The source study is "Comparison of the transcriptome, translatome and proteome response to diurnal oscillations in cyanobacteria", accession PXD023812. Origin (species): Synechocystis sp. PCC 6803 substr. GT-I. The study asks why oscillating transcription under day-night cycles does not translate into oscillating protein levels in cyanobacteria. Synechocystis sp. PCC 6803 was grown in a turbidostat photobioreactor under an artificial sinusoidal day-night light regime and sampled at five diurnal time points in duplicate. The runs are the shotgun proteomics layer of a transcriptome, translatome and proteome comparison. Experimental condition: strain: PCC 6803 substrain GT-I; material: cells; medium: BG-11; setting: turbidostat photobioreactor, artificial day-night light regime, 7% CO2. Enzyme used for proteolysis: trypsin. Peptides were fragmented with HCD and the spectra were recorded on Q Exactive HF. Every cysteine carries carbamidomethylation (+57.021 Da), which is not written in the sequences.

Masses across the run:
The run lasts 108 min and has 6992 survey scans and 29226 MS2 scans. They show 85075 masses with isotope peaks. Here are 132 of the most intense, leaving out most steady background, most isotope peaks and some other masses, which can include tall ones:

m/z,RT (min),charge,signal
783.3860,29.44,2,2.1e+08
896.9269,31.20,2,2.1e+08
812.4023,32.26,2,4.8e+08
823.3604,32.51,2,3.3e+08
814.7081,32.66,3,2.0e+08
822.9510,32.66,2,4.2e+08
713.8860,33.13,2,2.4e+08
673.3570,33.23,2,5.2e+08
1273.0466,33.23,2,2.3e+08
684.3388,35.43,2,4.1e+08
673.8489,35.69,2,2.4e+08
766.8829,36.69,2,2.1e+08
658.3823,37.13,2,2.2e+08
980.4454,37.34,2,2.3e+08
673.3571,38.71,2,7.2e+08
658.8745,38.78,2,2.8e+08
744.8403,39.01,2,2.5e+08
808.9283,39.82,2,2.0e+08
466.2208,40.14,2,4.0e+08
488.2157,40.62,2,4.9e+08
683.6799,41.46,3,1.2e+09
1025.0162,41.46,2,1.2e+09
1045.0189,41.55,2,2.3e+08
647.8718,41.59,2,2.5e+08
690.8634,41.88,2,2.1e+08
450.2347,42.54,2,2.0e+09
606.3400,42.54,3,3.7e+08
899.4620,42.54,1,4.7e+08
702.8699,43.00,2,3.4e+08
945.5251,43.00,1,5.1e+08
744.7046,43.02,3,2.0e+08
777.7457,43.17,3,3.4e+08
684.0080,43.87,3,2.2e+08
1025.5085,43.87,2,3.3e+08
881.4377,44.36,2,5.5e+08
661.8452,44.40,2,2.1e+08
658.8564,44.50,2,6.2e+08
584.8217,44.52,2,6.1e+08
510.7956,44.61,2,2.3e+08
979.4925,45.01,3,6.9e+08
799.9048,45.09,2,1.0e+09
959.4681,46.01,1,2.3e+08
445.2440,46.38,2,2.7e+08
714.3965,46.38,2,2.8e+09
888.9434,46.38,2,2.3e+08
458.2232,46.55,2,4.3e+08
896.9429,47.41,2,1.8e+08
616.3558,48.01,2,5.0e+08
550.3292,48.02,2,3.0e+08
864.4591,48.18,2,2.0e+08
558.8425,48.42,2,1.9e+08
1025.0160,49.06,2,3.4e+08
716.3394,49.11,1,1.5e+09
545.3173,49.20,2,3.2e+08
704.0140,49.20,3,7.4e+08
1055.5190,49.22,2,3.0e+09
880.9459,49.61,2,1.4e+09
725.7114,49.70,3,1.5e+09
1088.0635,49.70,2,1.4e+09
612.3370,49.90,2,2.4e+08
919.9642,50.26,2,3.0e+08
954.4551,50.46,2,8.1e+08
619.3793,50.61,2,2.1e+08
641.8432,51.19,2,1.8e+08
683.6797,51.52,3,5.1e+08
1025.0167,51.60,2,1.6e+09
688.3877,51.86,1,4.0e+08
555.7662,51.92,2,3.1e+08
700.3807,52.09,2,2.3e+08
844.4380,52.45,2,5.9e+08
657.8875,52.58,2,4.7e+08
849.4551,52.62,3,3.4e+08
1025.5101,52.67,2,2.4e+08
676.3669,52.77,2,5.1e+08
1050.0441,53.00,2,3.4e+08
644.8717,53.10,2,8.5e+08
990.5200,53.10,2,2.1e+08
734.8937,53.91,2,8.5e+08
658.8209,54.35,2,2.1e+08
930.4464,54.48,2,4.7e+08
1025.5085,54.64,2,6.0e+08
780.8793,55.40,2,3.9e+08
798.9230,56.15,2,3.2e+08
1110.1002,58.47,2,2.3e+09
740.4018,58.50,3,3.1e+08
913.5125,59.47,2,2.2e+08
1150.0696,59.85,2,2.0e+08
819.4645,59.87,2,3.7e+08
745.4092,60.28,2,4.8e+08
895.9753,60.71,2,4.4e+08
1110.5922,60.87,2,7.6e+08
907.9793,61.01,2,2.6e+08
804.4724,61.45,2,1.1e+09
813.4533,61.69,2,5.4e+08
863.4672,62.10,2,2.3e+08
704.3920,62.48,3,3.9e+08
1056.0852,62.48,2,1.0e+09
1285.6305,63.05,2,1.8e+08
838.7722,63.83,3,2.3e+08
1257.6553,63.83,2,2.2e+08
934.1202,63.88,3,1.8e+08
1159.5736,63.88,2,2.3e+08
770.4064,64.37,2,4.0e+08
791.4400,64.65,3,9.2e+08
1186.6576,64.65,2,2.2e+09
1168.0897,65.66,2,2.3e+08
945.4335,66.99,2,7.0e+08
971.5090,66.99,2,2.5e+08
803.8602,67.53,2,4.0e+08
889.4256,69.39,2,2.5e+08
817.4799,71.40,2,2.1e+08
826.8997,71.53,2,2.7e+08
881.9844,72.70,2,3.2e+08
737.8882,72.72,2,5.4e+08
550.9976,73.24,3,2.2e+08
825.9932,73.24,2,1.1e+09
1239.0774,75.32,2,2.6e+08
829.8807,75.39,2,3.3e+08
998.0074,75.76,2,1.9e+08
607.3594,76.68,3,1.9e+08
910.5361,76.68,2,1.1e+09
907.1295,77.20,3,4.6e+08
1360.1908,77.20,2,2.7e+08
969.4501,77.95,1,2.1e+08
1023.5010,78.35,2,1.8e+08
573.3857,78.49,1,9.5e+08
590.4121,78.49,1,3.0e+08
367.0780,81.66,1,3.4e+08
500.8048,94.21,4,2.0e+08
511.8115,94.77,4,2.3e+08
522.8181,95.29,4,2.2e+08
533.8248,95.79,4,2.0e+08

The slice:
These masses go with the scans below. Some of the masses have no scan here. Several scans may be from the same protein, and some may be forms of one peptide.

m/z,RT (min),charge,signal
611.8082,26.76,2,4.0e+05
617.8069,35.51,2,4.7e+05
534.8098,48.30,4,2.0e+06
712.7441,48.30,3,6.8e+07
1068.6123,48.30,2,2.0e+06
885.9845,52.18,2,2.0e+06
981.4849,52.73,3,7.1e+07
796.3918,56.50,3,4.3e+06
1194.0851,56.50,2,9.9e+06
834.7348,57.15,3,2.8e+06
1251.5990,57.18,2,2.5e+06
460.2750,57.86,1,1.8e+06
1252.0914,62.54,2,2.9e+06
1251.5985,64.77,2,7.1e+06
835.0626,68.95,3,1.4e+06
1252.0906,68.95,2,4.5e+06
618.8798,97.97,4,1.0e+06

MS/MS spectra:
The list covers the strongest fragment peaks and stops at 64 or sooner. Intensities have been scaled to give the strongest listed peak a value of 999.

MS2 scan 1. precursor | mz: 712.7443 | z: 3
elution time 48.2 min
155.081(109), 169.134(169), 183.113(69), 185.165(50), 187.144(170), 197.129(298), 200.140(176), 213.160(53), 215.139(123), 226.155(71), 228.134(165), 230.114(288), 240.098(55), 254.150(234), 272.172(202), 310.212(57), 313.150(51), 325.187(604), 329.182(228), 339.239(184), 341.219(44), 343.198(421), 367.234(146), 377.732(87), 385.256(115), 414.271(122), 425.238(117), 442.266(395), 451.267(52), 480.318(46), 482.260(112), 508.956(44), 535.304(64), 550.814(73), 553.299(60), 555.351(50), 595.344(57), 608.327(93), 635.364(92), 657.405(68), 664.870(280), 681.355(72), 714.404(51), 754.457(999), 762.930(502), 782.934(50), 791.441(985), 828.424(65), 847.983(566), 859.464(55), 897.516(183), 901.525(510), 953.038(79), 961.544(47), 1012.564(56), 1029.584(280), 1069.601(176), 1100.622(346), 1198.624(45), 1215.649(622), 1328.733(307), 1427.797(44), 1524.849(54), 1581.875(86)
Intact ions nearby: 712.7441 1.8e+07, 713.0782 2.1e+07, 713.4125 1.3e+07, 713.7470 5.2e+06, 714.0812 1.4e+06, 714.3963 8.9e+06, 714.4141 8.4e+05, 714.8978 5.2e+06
Fragment annotation: 272.17 is y2 +PR | 385.26 is y3 +L | 657.41 is y6 +SGK | 754.46 is y7 +P | 377.73 is y7²⁺ | 901.53 is y8 +F | 451.27 is y8²⁺ | 1029.58 is y9 +Q | 1100.62 is y10 +A | 550.81 is y10²⁺ | 1215.65 is y11 +D | 608.33 is y11²⁺ | 1328.73 is y12 +I | 664.87 is y12²⁺ | 1427.80 is y13 +V | 714.40 is y13²⁺ | 1524.85 is y14 +P | 762.93 is y14²⁺ | 1581.88 is y15 +G | 791.44 is y15²⁺ | 847.98 is y16²⁺ +I | 897.52 is y17²⁺ +V | 961.54 is y18²⁺ +Q | 215.14 is b2 +IT | 343.20 is b3 +Q | 442.27 is b4 +V | 555.35 is b5 +I | 1012.56 is y9-NH3 | 1198.62 is y11-NH3 | 782.93 is y15-NH3²⁺ | 953.04 is y18-NH3²⁺ | 197.13 is b2-H2O | 325.19 is b3-H2O | 425.24 is b4-NH3 | 595.34 is b6-NH3 | 187.14 is a2 | 414.27 is a4 | 155.08 is internal GP | 185.17 is internal VI-CO | 200.14 is internal QV-CO | 213.16 is internal VI | 228.13 is internal QV | 230.11 is internal TQ | 254.15 is internal GPV | 310.21 is internal PVI | 329.18 is internal TQV | 339.24 is internal KLP | 341.22 is internal QVI | 367.23 is internal VIGP
Suggested sequence: ITQVIGPVIDAQFPSGKLPR
ID confidence: 99%

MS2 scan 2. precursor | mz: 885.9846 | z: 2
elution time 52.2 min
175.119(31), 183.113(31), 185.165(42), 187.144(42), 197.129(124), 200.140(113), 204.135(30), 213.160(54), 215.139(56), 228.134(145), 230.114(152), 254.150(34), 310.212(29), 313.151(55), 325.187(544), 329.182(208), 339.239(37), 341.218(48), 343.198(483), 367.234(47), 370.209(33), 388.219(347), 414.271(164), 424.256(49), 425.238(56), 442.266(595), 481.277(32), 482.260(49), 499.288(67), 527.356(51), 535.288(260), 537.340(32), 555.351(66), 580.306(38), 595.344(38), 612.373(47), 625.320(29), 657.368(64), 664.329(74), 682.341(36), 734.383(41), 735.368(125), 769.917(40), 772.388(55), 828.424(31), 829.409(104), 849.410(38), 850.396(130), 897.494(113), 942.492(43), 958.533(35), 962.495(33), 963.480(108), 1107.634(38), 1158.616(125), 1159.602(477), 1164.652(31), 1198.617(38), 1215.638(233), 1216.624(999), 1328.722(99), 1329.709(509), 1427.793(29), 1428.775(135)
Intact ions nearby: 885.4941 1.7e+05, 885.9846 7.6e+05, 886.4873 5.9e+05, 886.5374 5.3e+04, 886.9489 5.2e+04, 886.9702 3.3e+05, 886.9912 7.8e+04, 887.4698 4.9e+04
Compared with scan 1, this peptide measures about 365.26 Da lighter. The peaks in common include that scan's b2, b3, b4 and b5. Moved by the same mass: scan 1's y9 to 664.33 (y6 here), y10 to 735.37 (y7 here), y11 to 850.40 (y8 here), y12 to 963.48 (y9 here), y14 to 1159.60 (y11 here).
Fragment annotation: 204.14 is y2 +GK | 388.22 is y4 +PS | 535.29 is y5 +F | 664.33 is y6 +Q(deam) | 735.37 is y7 +A | 850.40 is y8 +D | 963.48 is y9 +I | 1159.60 is y11 +PV | 580.31 is y11²⁺ | 1216.62 is y12 +G | 1329.71 is y13 +I | 1428.78 is y14 +V | 215.14 is b2 +IT | 343.20 is b3 +Q | 442.27 is b4 +V | 555.35 is b5 +I | 612.37 is b6 +G | 1107.63 is b11 | 370.21 is y4-H2O | 1198.62 is y12-H2O | 769.92 is y15-H2O²⁺ | 197.13 is b2-H2O | 325.19 is b3-H2O | 424.26 is b4-H2O | 425.24 is b4-NH3 | 537.34 is b5-H2O | 595.34 is b6-NH3 | 187.14 is a2 | 414.27 is a4 | 527.36 is a5 | 185.17 is internal VI-CO | 200.14 is internal QV-CO | 213.16 is internal VI | 228.13 is internal QV | 230.11 is internal TQ | 254.15 is internal GPV | 310.21 is internal PVI | 329.18 is internal TQV | 341.22 is internal QVI | 367.23 is internal VIGP | 625.32 is internal PVIDAQ(deam)
Suggested sequence: ITQVIGPVIDAQ(deam)FPSGK
ID confidence: 99%

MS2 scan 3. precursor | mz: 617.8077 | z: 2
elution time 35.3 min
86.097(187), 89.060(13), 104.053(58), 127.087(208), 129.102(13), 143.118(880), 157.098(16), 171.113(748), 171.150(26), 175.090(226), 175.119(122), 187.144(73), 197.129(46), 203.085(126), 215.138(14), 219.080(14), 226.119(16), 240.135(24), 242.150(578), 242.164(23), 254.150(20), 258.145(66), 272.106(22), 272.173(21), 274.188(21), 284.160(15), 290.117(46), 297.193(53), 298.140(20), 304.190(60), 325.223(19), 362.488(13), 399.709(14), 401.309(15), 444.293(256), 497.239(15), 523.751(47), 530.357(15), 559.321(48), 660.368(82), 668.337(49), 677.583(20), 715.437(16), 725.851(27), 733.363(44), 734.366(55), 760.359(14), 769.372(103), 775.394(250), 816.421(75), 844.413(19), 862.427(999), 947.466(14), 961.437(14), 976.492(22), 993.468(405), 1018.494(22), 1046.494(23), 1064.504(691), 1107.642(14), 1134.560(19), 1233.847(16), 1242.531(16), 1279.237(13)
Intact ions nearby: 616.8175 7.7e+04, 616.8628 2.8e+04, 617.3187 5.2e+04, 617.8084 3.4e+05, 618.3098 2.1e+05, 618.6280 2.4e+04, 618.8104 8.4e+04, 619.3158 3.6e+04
Fragment annotation: 175.12 is y1 +R | 274.19 is y2 +V | 444.29 is y4 +GL | 559.32 is y5 +D | 660.37 is y6 +T | 775.39 is y7 +S(fo) | 862.43 is y8 +S | 993.47 is y9 +M | 497.24 is y9²⁺ | 1064.50 is y10 +A | 171.11 is b2 +AV | 242.15 is b3 +A | 961.44 is b10 | 844.41 is y8-H2O | 1046.49 is y10-H2O | 523.75 is y10-H2O²⁺ | 143.12 is a2 | 175.09 is internal AM-CO | 203.09 is internal AM | 219.08 is internal MS | 272.11 is internal AMS-H2O | 290.12 is internal AMS | 86.10 is immonium L/I | 104.05 is immonium M
Suggested sequence: AVAMSS(fo)TDGLVR
ID confidence: 90%

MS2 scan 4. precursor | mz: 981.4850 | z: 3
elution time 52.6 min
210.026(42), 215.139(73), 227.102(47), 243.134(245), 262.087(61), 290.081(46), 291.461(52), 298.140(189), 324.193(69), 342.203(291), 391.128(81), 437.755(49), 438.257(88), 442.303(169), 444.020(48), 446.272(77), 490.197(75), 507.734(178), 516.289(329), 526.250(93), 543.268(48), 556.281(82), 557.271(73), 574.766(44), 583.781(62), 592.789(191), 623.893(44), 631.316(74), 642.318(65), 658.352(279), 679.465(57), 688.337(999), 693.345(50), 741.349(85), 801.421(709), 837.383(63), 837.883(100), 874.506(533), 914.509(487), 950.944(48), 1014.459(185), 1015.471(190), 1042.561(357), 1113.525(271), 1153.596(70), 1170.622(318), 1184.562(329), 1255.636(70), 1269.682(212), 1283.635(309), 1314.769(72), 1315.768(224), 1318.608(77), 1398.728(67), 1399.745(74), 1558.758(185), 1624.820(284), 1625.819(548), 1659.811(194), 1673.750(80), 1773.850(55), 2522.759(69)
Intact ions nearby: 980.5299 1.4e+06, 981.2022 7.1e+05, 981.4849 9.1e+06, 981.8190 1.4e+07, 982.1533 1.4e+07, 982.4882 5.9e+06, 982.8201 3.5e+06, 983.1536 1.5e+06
Fragment annotation: 516.29 is y4 | 631.32 is y5 +D | 688.34 is y6 +G | 801.42 is y7 +L | 914.51 is y8 +L | 1042.56 is y9 +Q | 1170.62 is y10 +Q | 1269.68 is y11 +V | 1398.73 is y12 +E | 1558.76 is y13 +C | 1659.81 is y14 +T | 556.28 is b5 | 1014.46 is b10 | 507.73 is b10²⁺ | 1113.53 is b11 +V | 557.27 is b11²⁺ | 1184.56 is b12 +A | 592.79 is b12²⁺ | 1283.64 is b13 +V | 642.32 is b13²⁺ | 1673.75 is b16 +TCE | 837.38 is b16²⁺ | 950.94 is b18²⁺ +VQ | 1153.60 is y10-NH3 | 583.78 is b12-H2O²⁺ | 1255.64 is a13 | 262.09 is internal TC | 290.08 is internal CE | 391.13 is internal TCE | 490.20 is internal VTCE | 837.88 is b16²⁺ 13C | 1015.47 is b10 13C
Suggested sequence: VQGRN(deam)SAGNEVAVTCEVQQLLGDNQVR
ID confidence: 80%
Other candidates: VQ(deam)GRNSAGNEVAVTCEVQQLLGDNQVR (10%); VQGRNSAGN(deam)EVAVTCEVQQLLGDNQVR (5%)
The site of the modification is ambiguous.

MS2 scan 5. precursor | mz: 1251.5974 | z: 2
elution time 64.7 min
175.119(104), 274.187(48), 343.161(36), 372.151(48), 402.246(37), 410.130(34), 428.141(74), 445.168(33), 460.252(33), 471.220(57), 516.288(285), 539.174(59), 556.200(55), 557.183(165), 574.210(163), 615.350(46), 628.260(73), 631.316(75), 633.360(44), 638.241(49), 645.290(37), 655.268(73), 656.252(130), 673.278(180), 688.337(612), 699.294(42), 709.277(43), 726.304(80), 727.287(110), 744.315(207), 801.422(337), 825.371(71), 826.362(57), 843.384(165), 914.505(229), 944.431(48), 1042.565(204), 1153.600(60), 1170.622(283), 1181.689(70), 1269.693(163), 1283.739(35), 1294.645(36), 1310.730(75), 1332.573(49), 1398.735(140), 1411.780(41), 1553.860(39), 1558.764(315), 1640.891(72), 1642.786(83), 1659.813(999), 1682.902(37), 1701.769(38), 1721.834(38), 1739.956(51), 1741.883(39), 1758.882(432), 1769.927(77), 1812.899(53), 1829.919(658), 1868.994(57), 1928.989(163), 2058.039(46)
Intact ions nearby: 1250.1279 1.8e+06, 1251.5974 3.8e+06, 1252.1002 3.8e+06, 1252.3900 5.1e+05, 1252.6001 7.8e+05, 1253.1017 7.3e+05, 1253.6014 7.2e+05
Fragment annotation: 175.12 is y1 +R | 274.19 is y2 +V | 402.25 is y3 +Q | 516.29 is y4 +N | 631.32 is y5 +D | 688.34 is y6 +G | 801.42 is y7 +L | 914.51 is y8 +L | 1042.57 is y9 +Q | 1170.62 is y10 +Q | 1269.69 is y11 +V | 1398.74 is y12 +E | 1558.76 is y13 +C | 1659.81 is y14 +T | 1758.88 is y15 +V | 1829.92 is y16 +A | 1928.99 is y17 +V | 2058.04 is y18 +E | 445.17 is b5 | 574.21 is b6 +E | 673.28 is b7 +V | 744.32 is b8 +A | 843.38 is b9 +V | 944.43 is b10 +T | 1332.57 is b13 +CEV | 1701.77 is b16 +QQL | 1153.60 is y10-NH3 | 1642.79 is y14-NH3 | 1812.90 is y16-NH3 | 428.14 is b5-NH3 | 556.20 is b6-H2O | 557.18 is b6-NH3 | 655.27 is b7-H2O | 656.25 is b7-NH3 | 726.30 is b8-H2O | 727.29 is b8-NH3 | 825.37 is b9-H2O | 826.36 is b9-NH3
Suggested sequence: NSAGN(deam)EVAVTCEVQQLLGDNQVR
ID confidence: 60%
Other candidates: N(deam)SAGNEVAVTCEVQQLLGDNQVR (30%)
The site of the modification is ambiguous.

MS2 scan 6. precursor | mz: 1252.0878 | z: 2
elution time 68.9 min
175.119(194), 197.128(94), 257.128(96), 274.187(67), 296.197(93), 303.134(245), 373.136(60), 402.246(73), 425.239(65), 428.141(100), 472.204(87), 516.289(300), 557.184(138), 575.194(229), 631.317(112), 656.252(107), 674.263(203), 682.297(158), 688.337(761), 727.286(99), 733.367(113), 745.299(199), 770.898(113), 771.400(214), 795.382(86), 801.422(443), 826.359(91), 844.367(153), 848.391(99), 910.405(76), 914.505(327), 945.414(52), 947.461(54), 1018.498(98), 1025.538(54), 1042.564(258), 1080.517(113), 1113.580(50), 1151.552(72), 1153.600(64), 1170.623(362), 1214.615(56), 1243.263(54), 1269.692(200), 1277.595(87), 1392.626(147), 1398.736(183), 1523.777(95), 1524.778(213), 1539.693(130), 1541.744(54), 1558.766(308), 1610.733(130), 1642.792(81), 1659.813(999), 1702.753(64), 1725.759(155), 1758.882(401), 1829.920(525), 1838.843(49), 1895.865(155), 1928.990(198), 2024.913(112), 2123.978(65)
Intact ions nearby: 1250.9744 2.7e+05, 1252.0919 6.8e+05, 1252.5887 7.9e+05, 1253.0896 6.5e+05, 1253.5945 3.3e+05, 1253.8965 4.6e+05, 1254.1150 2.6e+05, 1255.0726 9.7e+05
Fragment annotation: 175.12 is y1 +R | 274.19 is y2 +V | 402.25 is y3 +Q | 516.29 is y4 +N | 631.32 is y5 +D | 688.34 is y6 +G | 801.42 is y7 +L | 914.51 is y8 +L | 1042.56 is y9 +Q | 1170.62 is y10 +Q | 1269.69 is y11 +V | 1398.74 is y12 +E | 1558.77 is y13 +C | 1659.81 is y14 +T | 1758.88 is y15 +V | 1829.92 is y16 +A | 1928.99 is y17 +V | 575.19 is b6 | 674.26 is b7 +V | 745.30 is b8 +A | 844.37 is b9 +V | 945.41 is b10 +T | 1702.75 is b16 | 1025.54 is y9-NH3 | 1153.60 is y10-NH3 | 1541.74 is y13-NH3 | 1642.79 is y14-NH3 | 428.14 is b5-H2O | 557.18 is b6-H2O | 656.25 is b7-H2O | 727.29 is b8-H2O | 826.36 is b9-H2O | 373.14 is internal AGN(deam)E
Suggested sequence: N(deam)SAGN(deam)EVAVTCEVQQLLGDNQVR
ID confidence: 98%

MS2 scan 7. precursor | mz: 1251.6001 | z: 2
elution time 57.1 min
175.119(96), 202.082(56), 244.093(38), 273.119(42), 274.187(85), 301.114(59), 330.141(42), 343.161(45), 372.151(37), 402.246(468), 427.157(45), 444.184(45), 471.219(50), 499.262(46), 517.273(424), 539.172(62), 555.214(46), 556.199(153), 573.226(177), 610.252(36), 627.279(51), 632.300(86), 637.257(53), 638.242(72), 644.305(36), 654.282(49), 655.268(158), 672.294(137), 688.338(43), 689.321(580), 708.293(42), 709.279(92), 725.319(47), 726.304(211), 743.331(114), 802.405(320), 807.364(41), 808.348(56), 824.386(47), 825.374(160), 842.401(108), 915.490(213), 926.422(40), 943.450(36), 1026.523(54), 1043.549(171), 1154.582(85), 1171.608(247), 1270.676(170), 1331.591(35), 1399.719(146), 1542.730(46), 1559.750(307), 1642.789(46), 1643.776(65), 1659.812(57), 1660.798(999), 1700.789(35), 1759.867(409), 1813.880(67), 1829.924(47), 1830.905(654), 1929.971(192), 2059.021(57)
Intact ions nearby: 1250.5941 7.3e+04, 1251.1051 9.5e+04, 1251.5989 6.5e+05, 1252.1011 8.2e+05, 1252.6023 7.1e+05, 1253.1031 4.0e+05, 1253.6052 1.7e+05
Relative to scan 6, this peptide measures about 0.98 Da lighter. Recurring here: scan 6's y1, y2 and y3.
Fragment annotation: 175.12 is y1 +R | 274.19 is y2 +V | 402.25 is y3 +Q | 517.27 is y4 +N(deam) | 632.30 is y5 +D | 689.32 is y6 +G | 802.41 is y7 +L | 915.49 is y8 +L | 1043.55 is y9 +Q | 1171.61 is y10 +Q | 1270.68 is y11 +V | 1399.72 is y12 +E | 1559.75 is y13 +C | 1660.80 is y14 +T | 1759.87 is y15 +V | 1830.91 is y16 +A | 1929.97 is y17 +V | 2059.02 is y18 +E | 202.08 is b2 +NS | 273.12 is b3 +A | 330.14 is b4 +G | 444.18 is b5 +N | 573.23 is b6 +E | 672.29 is b7 +V | 743.33 is b8 +A | 842.40 is b9 +V | 943.45 is b10 +T | 1331.59 is b13 +CEV | 1700.79 is b16 +QQL | 1813.88 is b17 +L | 499.26 is y4-H2O | 1026.52 is y9-NH3 | 1154.58 is y10-NH3 | 1542.73 is y13-NH3 | 1642.79 is y14-H2O | 1643.78 is y14-NH3 | 427.16 is b5-NH3 | 555.21 is b6-H2O | 556.20 is b6-NH3 | 654.28 is b7-H2O | 655.27 is b7-NH3 | 725.32 is b8-H2O | 726.30 is b8-NH3 | 824.39 is b9-H2O | 825.37 is b9-NH3 | 926.42 is b10-NH3 | 244.09 is internal NE | 301.11 is internal GNE | 343.16 is internal NEV | 372.15 is internal AGNE
Suggested sequence: NSAGNEVAVTCEVQQLLGDN(deam)QVR
ID confidence: 95%

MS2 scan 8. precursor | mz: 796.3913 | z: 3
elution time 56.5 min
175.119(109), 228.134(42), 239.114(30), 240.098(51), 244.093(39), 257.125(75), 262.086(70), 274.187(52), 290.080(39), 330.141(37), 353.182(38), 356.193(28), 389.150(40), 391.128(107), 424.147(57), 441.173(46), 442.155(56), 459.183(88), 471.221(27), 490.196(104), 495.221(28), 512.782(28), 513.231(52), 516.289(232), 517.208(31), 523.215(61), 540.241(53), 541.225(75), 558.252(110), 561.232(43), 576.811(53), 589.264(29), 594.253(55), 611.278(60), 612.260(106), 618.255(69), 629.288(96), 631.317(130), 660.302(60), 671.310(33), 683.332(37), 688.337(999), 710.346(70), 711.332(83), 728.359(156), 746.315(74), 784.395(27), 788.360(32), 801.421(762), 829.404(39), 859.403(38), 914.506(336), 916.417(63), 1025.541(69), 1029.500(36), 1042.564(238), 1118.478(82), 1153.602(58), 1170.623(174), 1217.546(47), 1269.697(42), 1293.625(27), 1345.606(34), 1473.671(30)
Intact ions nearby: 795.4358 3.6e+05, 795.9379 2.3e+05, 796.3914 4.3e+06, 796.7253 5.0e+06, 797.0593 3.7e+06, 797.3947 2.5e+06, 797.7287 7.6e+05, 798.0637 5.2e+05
Relative to scan 6, the neutral mass is about 116.01 Da lighter. Recurring here: that scan's y4, y5, y6, y7, y8, y9, y10 and y11. Moved by the same mass: that scan's b6 to 459.18 (b5 here), b7 to 558.25 (b6 here), b8 to 629.29 (b7 here), b9 to 728.36 (b8 here), b10 to 829.40 (b9 here).
Fragment annotation: 175.12 is y1 +R | 274.19 is y2 +V | 516.29 is y4 +NQ | 631.32 is y5 +D | 688.34 is y6 +G | 801.42 is y7 +L | 914.51 is y8 +L | 1042.56 is y9 +Q | 1170.62 is y10 +Q | 1269.70 is y11 +V | 330.14 is b4 | 459.18 is b5 +E | 558.25 is b6 +V | 629.29 is b7 +A | 728.36 is b8 +V | 829.40 is b9 +T | 1118.48 is b11 +CE | 1217.55 is b12 +V | 1345.61 is b13 +Q | 1473.67 is b14 +Q | 671.31 is y6-NH3 | 784.40 is y7-NH3 | 1025.54 is y9-NH3 | 512.78 is y9-H2O²⁺ | 1153.60 is y10-NH3 | 576.81 is y10-H2O²⁺ | 441.17 is b5-H2O | 442.16 is b5-NH3 | 540.24 is b6-H2O | 541.23 is b6-NH3 | 611.28 is b7-H2O | 612.26 is b7-NH3 | 710.35 is b8-H2O | 711.33 is b8-NH3 | 228.13 is internal VQ | 244.09 is internal NE | 257.13 is internal QQ | 262.09 is internal TC | 290.08 is internal CE | 356.19 is internal VQQ | 389.15 is internal CEV | 391.13 is internal TCE | 490.20 is internal VTCE | 517.21 is internal CEVQ
Suggested sequence: SAGNEVAVTCEVQQLLGDNQVR
ID confidence: 99%

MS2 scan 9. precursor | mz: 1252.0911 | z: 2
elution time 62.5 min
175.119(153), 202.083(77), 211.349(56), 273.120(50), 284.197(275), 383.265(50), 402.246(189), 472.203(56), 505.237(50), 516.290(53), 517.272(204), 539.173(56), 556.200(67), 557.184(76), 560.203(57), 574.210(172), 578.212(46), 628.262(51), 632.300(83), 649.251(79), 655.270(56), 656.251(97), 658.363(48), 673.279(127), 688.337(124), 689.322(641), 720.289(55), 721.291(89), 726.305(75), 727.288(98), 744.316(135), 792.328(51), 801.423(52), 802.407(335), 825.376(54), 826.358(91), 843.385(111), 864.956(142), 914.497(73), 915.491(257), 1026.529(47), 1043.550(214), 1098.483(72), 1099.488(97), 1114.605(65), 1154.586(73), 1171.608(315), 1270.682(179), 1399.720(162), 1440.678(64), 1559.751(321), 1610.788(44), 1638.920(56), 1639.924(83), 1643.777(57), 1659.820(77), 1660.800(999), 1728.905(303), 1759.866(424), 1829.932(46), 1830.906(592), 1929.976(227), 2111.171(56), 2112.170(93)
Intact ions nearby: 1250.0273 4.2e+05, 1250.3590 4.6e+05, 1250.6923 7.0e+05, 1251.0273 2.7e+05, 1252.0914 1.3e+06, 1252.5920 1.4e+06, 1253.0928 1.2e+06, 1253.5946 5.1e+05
Compared with scan 7, this peptide measures about 0.98 Da heavier. Shared peaks include that scan's y10, y11, y12, y13, y14, y15, y16 and y17. Shifted by that mass: scan 7's b6 to 574.21, b7 to 673.28, b8 to 744.32, b9 to 843.39.
Fragment annotation: 175.12 is y1 +R | 402.25 is y3 +QV | 517.27 is y4 +N(deam) | 632.30 is y5 +D | 689.32 is y6 +G | 802.41 is y7 +L | 915.49 is y8 +L | 1043.55 is y9 +Q | 1171.61 is y10 +Q | 1270.68 is y11 +V | 1399.72 is y12 +E | 1559.75 is y13 +C | 1660.80 is y14 +T | 1759.87 is y15 +V | 1830.91 is y16 +A | 1929.98 is y17 +V | 202.08 is b2 +NS | 273.12 is b3 +A | 574.21 is b6 +GN(deam)E | 673.28 is b7 +V | 744.32 is b8 +A | 843.39 is b9 +V | 1026.53 is y9-NH3 | 1154.59 is y10-NH3 | 1643.78 is y14-NH3 | 556.20 is b6-H2O | 557.18 is b6-NH3 | 655.27 is b7-H2O | 656.25 is b7-NH3 | 726.31 is b8-H2O | 727.29 is b8-NH3 | 825.38 is b9-H2O | 826.36 is b9-NH3 | 284.20 is internal LLG
Suggested sequence: NSAGN(deam)EVAVTCEVQQLLGDN(deam)QVR
ID confidence: 90%

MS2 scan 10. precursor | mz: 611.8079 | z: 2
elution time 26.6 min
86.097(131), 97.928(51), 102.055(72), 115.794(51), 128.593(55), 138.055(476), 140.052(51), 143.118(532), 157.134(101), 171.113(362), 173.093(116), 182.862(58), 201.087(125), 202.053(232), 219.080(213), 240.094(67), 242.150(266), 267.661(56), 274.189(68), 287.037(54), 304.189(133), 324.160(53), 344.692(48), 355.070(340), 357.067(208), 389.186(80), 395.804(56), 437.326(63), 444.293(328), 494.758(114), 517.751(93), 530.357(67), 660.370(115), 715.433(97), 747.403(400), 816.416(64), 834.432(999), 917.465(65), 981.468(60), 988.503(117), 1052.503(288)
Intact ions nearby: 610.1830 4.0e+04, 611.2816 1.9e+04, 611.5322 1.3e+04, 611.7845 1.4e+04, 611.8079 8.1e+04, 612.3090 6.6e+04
Relative to scan 3, this peptide measures about 12.00 Da lighter. The peaks in common include that scan's b2, b3, y2, y4 and y6. Moved by the same mass: scan 3's y9 to 981.47, y10 to 1052.50.
Fragment annotation: 274.19 is y2 +VR | 444.29 is y4 +GL | 660.37 is y6 +TD | 747.40 is y7 +S | 834.43 is y8 +S | 981.47 is y9 +M(ox) | 1052.50 is y10 +A | 171.11 is b2 +AV | 242.15 is b3 +A | 389.19 is b4 +M(ox) | 816.42 is y8-H2O | 917.47 is y9-CH4SO | 988.50 is y10-CH4SO | 517.75 is y10-H2O²⁺ | 143.12 is a2 | 219.08 is internal AM(ox) | 86.10 is immonium L/I
Suggested sequence: AVAM(ox)SSTDGLVR
ID confidence: 99%

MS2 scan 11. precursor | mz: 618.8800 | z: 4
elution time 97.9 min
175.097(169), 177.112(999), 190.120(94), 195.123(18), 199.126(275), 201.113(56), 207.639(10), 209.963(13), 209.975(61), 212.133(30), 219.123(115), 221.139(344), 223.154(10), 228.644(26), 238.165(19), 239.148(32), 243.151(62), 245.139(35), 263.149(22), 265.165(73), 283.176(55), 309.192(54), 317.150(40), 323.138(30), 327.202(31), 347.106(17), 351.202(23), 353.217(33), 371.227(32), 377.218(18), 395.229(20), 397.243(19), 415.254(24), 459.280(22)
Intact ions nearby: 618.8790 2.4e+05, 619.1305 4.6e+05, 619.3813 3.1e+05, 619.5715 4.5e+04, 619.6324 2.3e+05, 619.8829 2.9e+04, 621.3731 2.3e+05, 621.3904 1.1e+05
Fragment annotation: no ion series assigned
Suggested sequence: no peptide assigned

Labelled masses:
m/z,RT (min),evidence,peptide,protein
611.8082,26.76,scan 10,AVAM(ox)SSTDGLVR,atpD
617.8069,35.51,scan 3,AVAMSS(fo)TDGLVR,atpD
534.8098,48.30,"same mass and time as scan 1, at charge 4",ITQVIGPVIDAQFPSGKLPR,atpD
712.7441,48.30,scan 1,ITQVIGPVIDAQFPSGKLPR,atpD
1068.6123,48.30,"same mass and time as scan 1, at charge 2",ITQVIGPVIDAQFPSGKLPR,atpD
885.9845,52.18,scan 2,ITQVIGPVIDAQ(deam)FPSGK,atpD
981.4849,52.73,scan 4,VQGRN(deam)SAGNEVAVTCEVQQLLGDNQVR (site uncertain),atpD
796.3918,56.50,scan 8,SAGNEVAVTCEVQQLLGDNQVR,atpD
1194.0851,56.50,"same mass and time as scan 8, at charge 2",SAGNEVAVTCEVQQLLGDNQVR,atpD
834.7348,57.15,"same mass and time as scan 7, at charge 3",NSAGNEVAVTCEVQQLLGDN(deam)QVR,atpD
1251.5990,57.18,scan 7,NSAGNEVAVTCEVQQLLGDN(deam)QVR,atpD
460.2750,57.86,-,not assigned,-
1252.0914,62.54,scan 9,NSAGN(deam)EVAVTCEVQQLLGDN(deam)QVR,atpD
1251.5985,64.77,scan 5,NSAGN(deam)EVAVTCEVQQLLGDNQVR (site uncertain),atpD
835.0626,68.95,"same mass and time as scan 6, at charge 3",N(deam)SAGN(deam)EVAVTCEVQQLLGDNQVR,atpD
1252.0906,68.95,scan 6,N(deam)SAGN(deam)EVAVTCEVQQLLGDNQVR,atpD
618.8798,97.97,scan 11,not assigned,-

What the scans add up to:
- Scans 1, 2, 3, 4, 5, 6, 7, 8, 9 and 10: 6 peptides of ATP synthase subunit beta (atpD, P26527). These scans cover residues 13-32 and 39-77 of its 483 residues.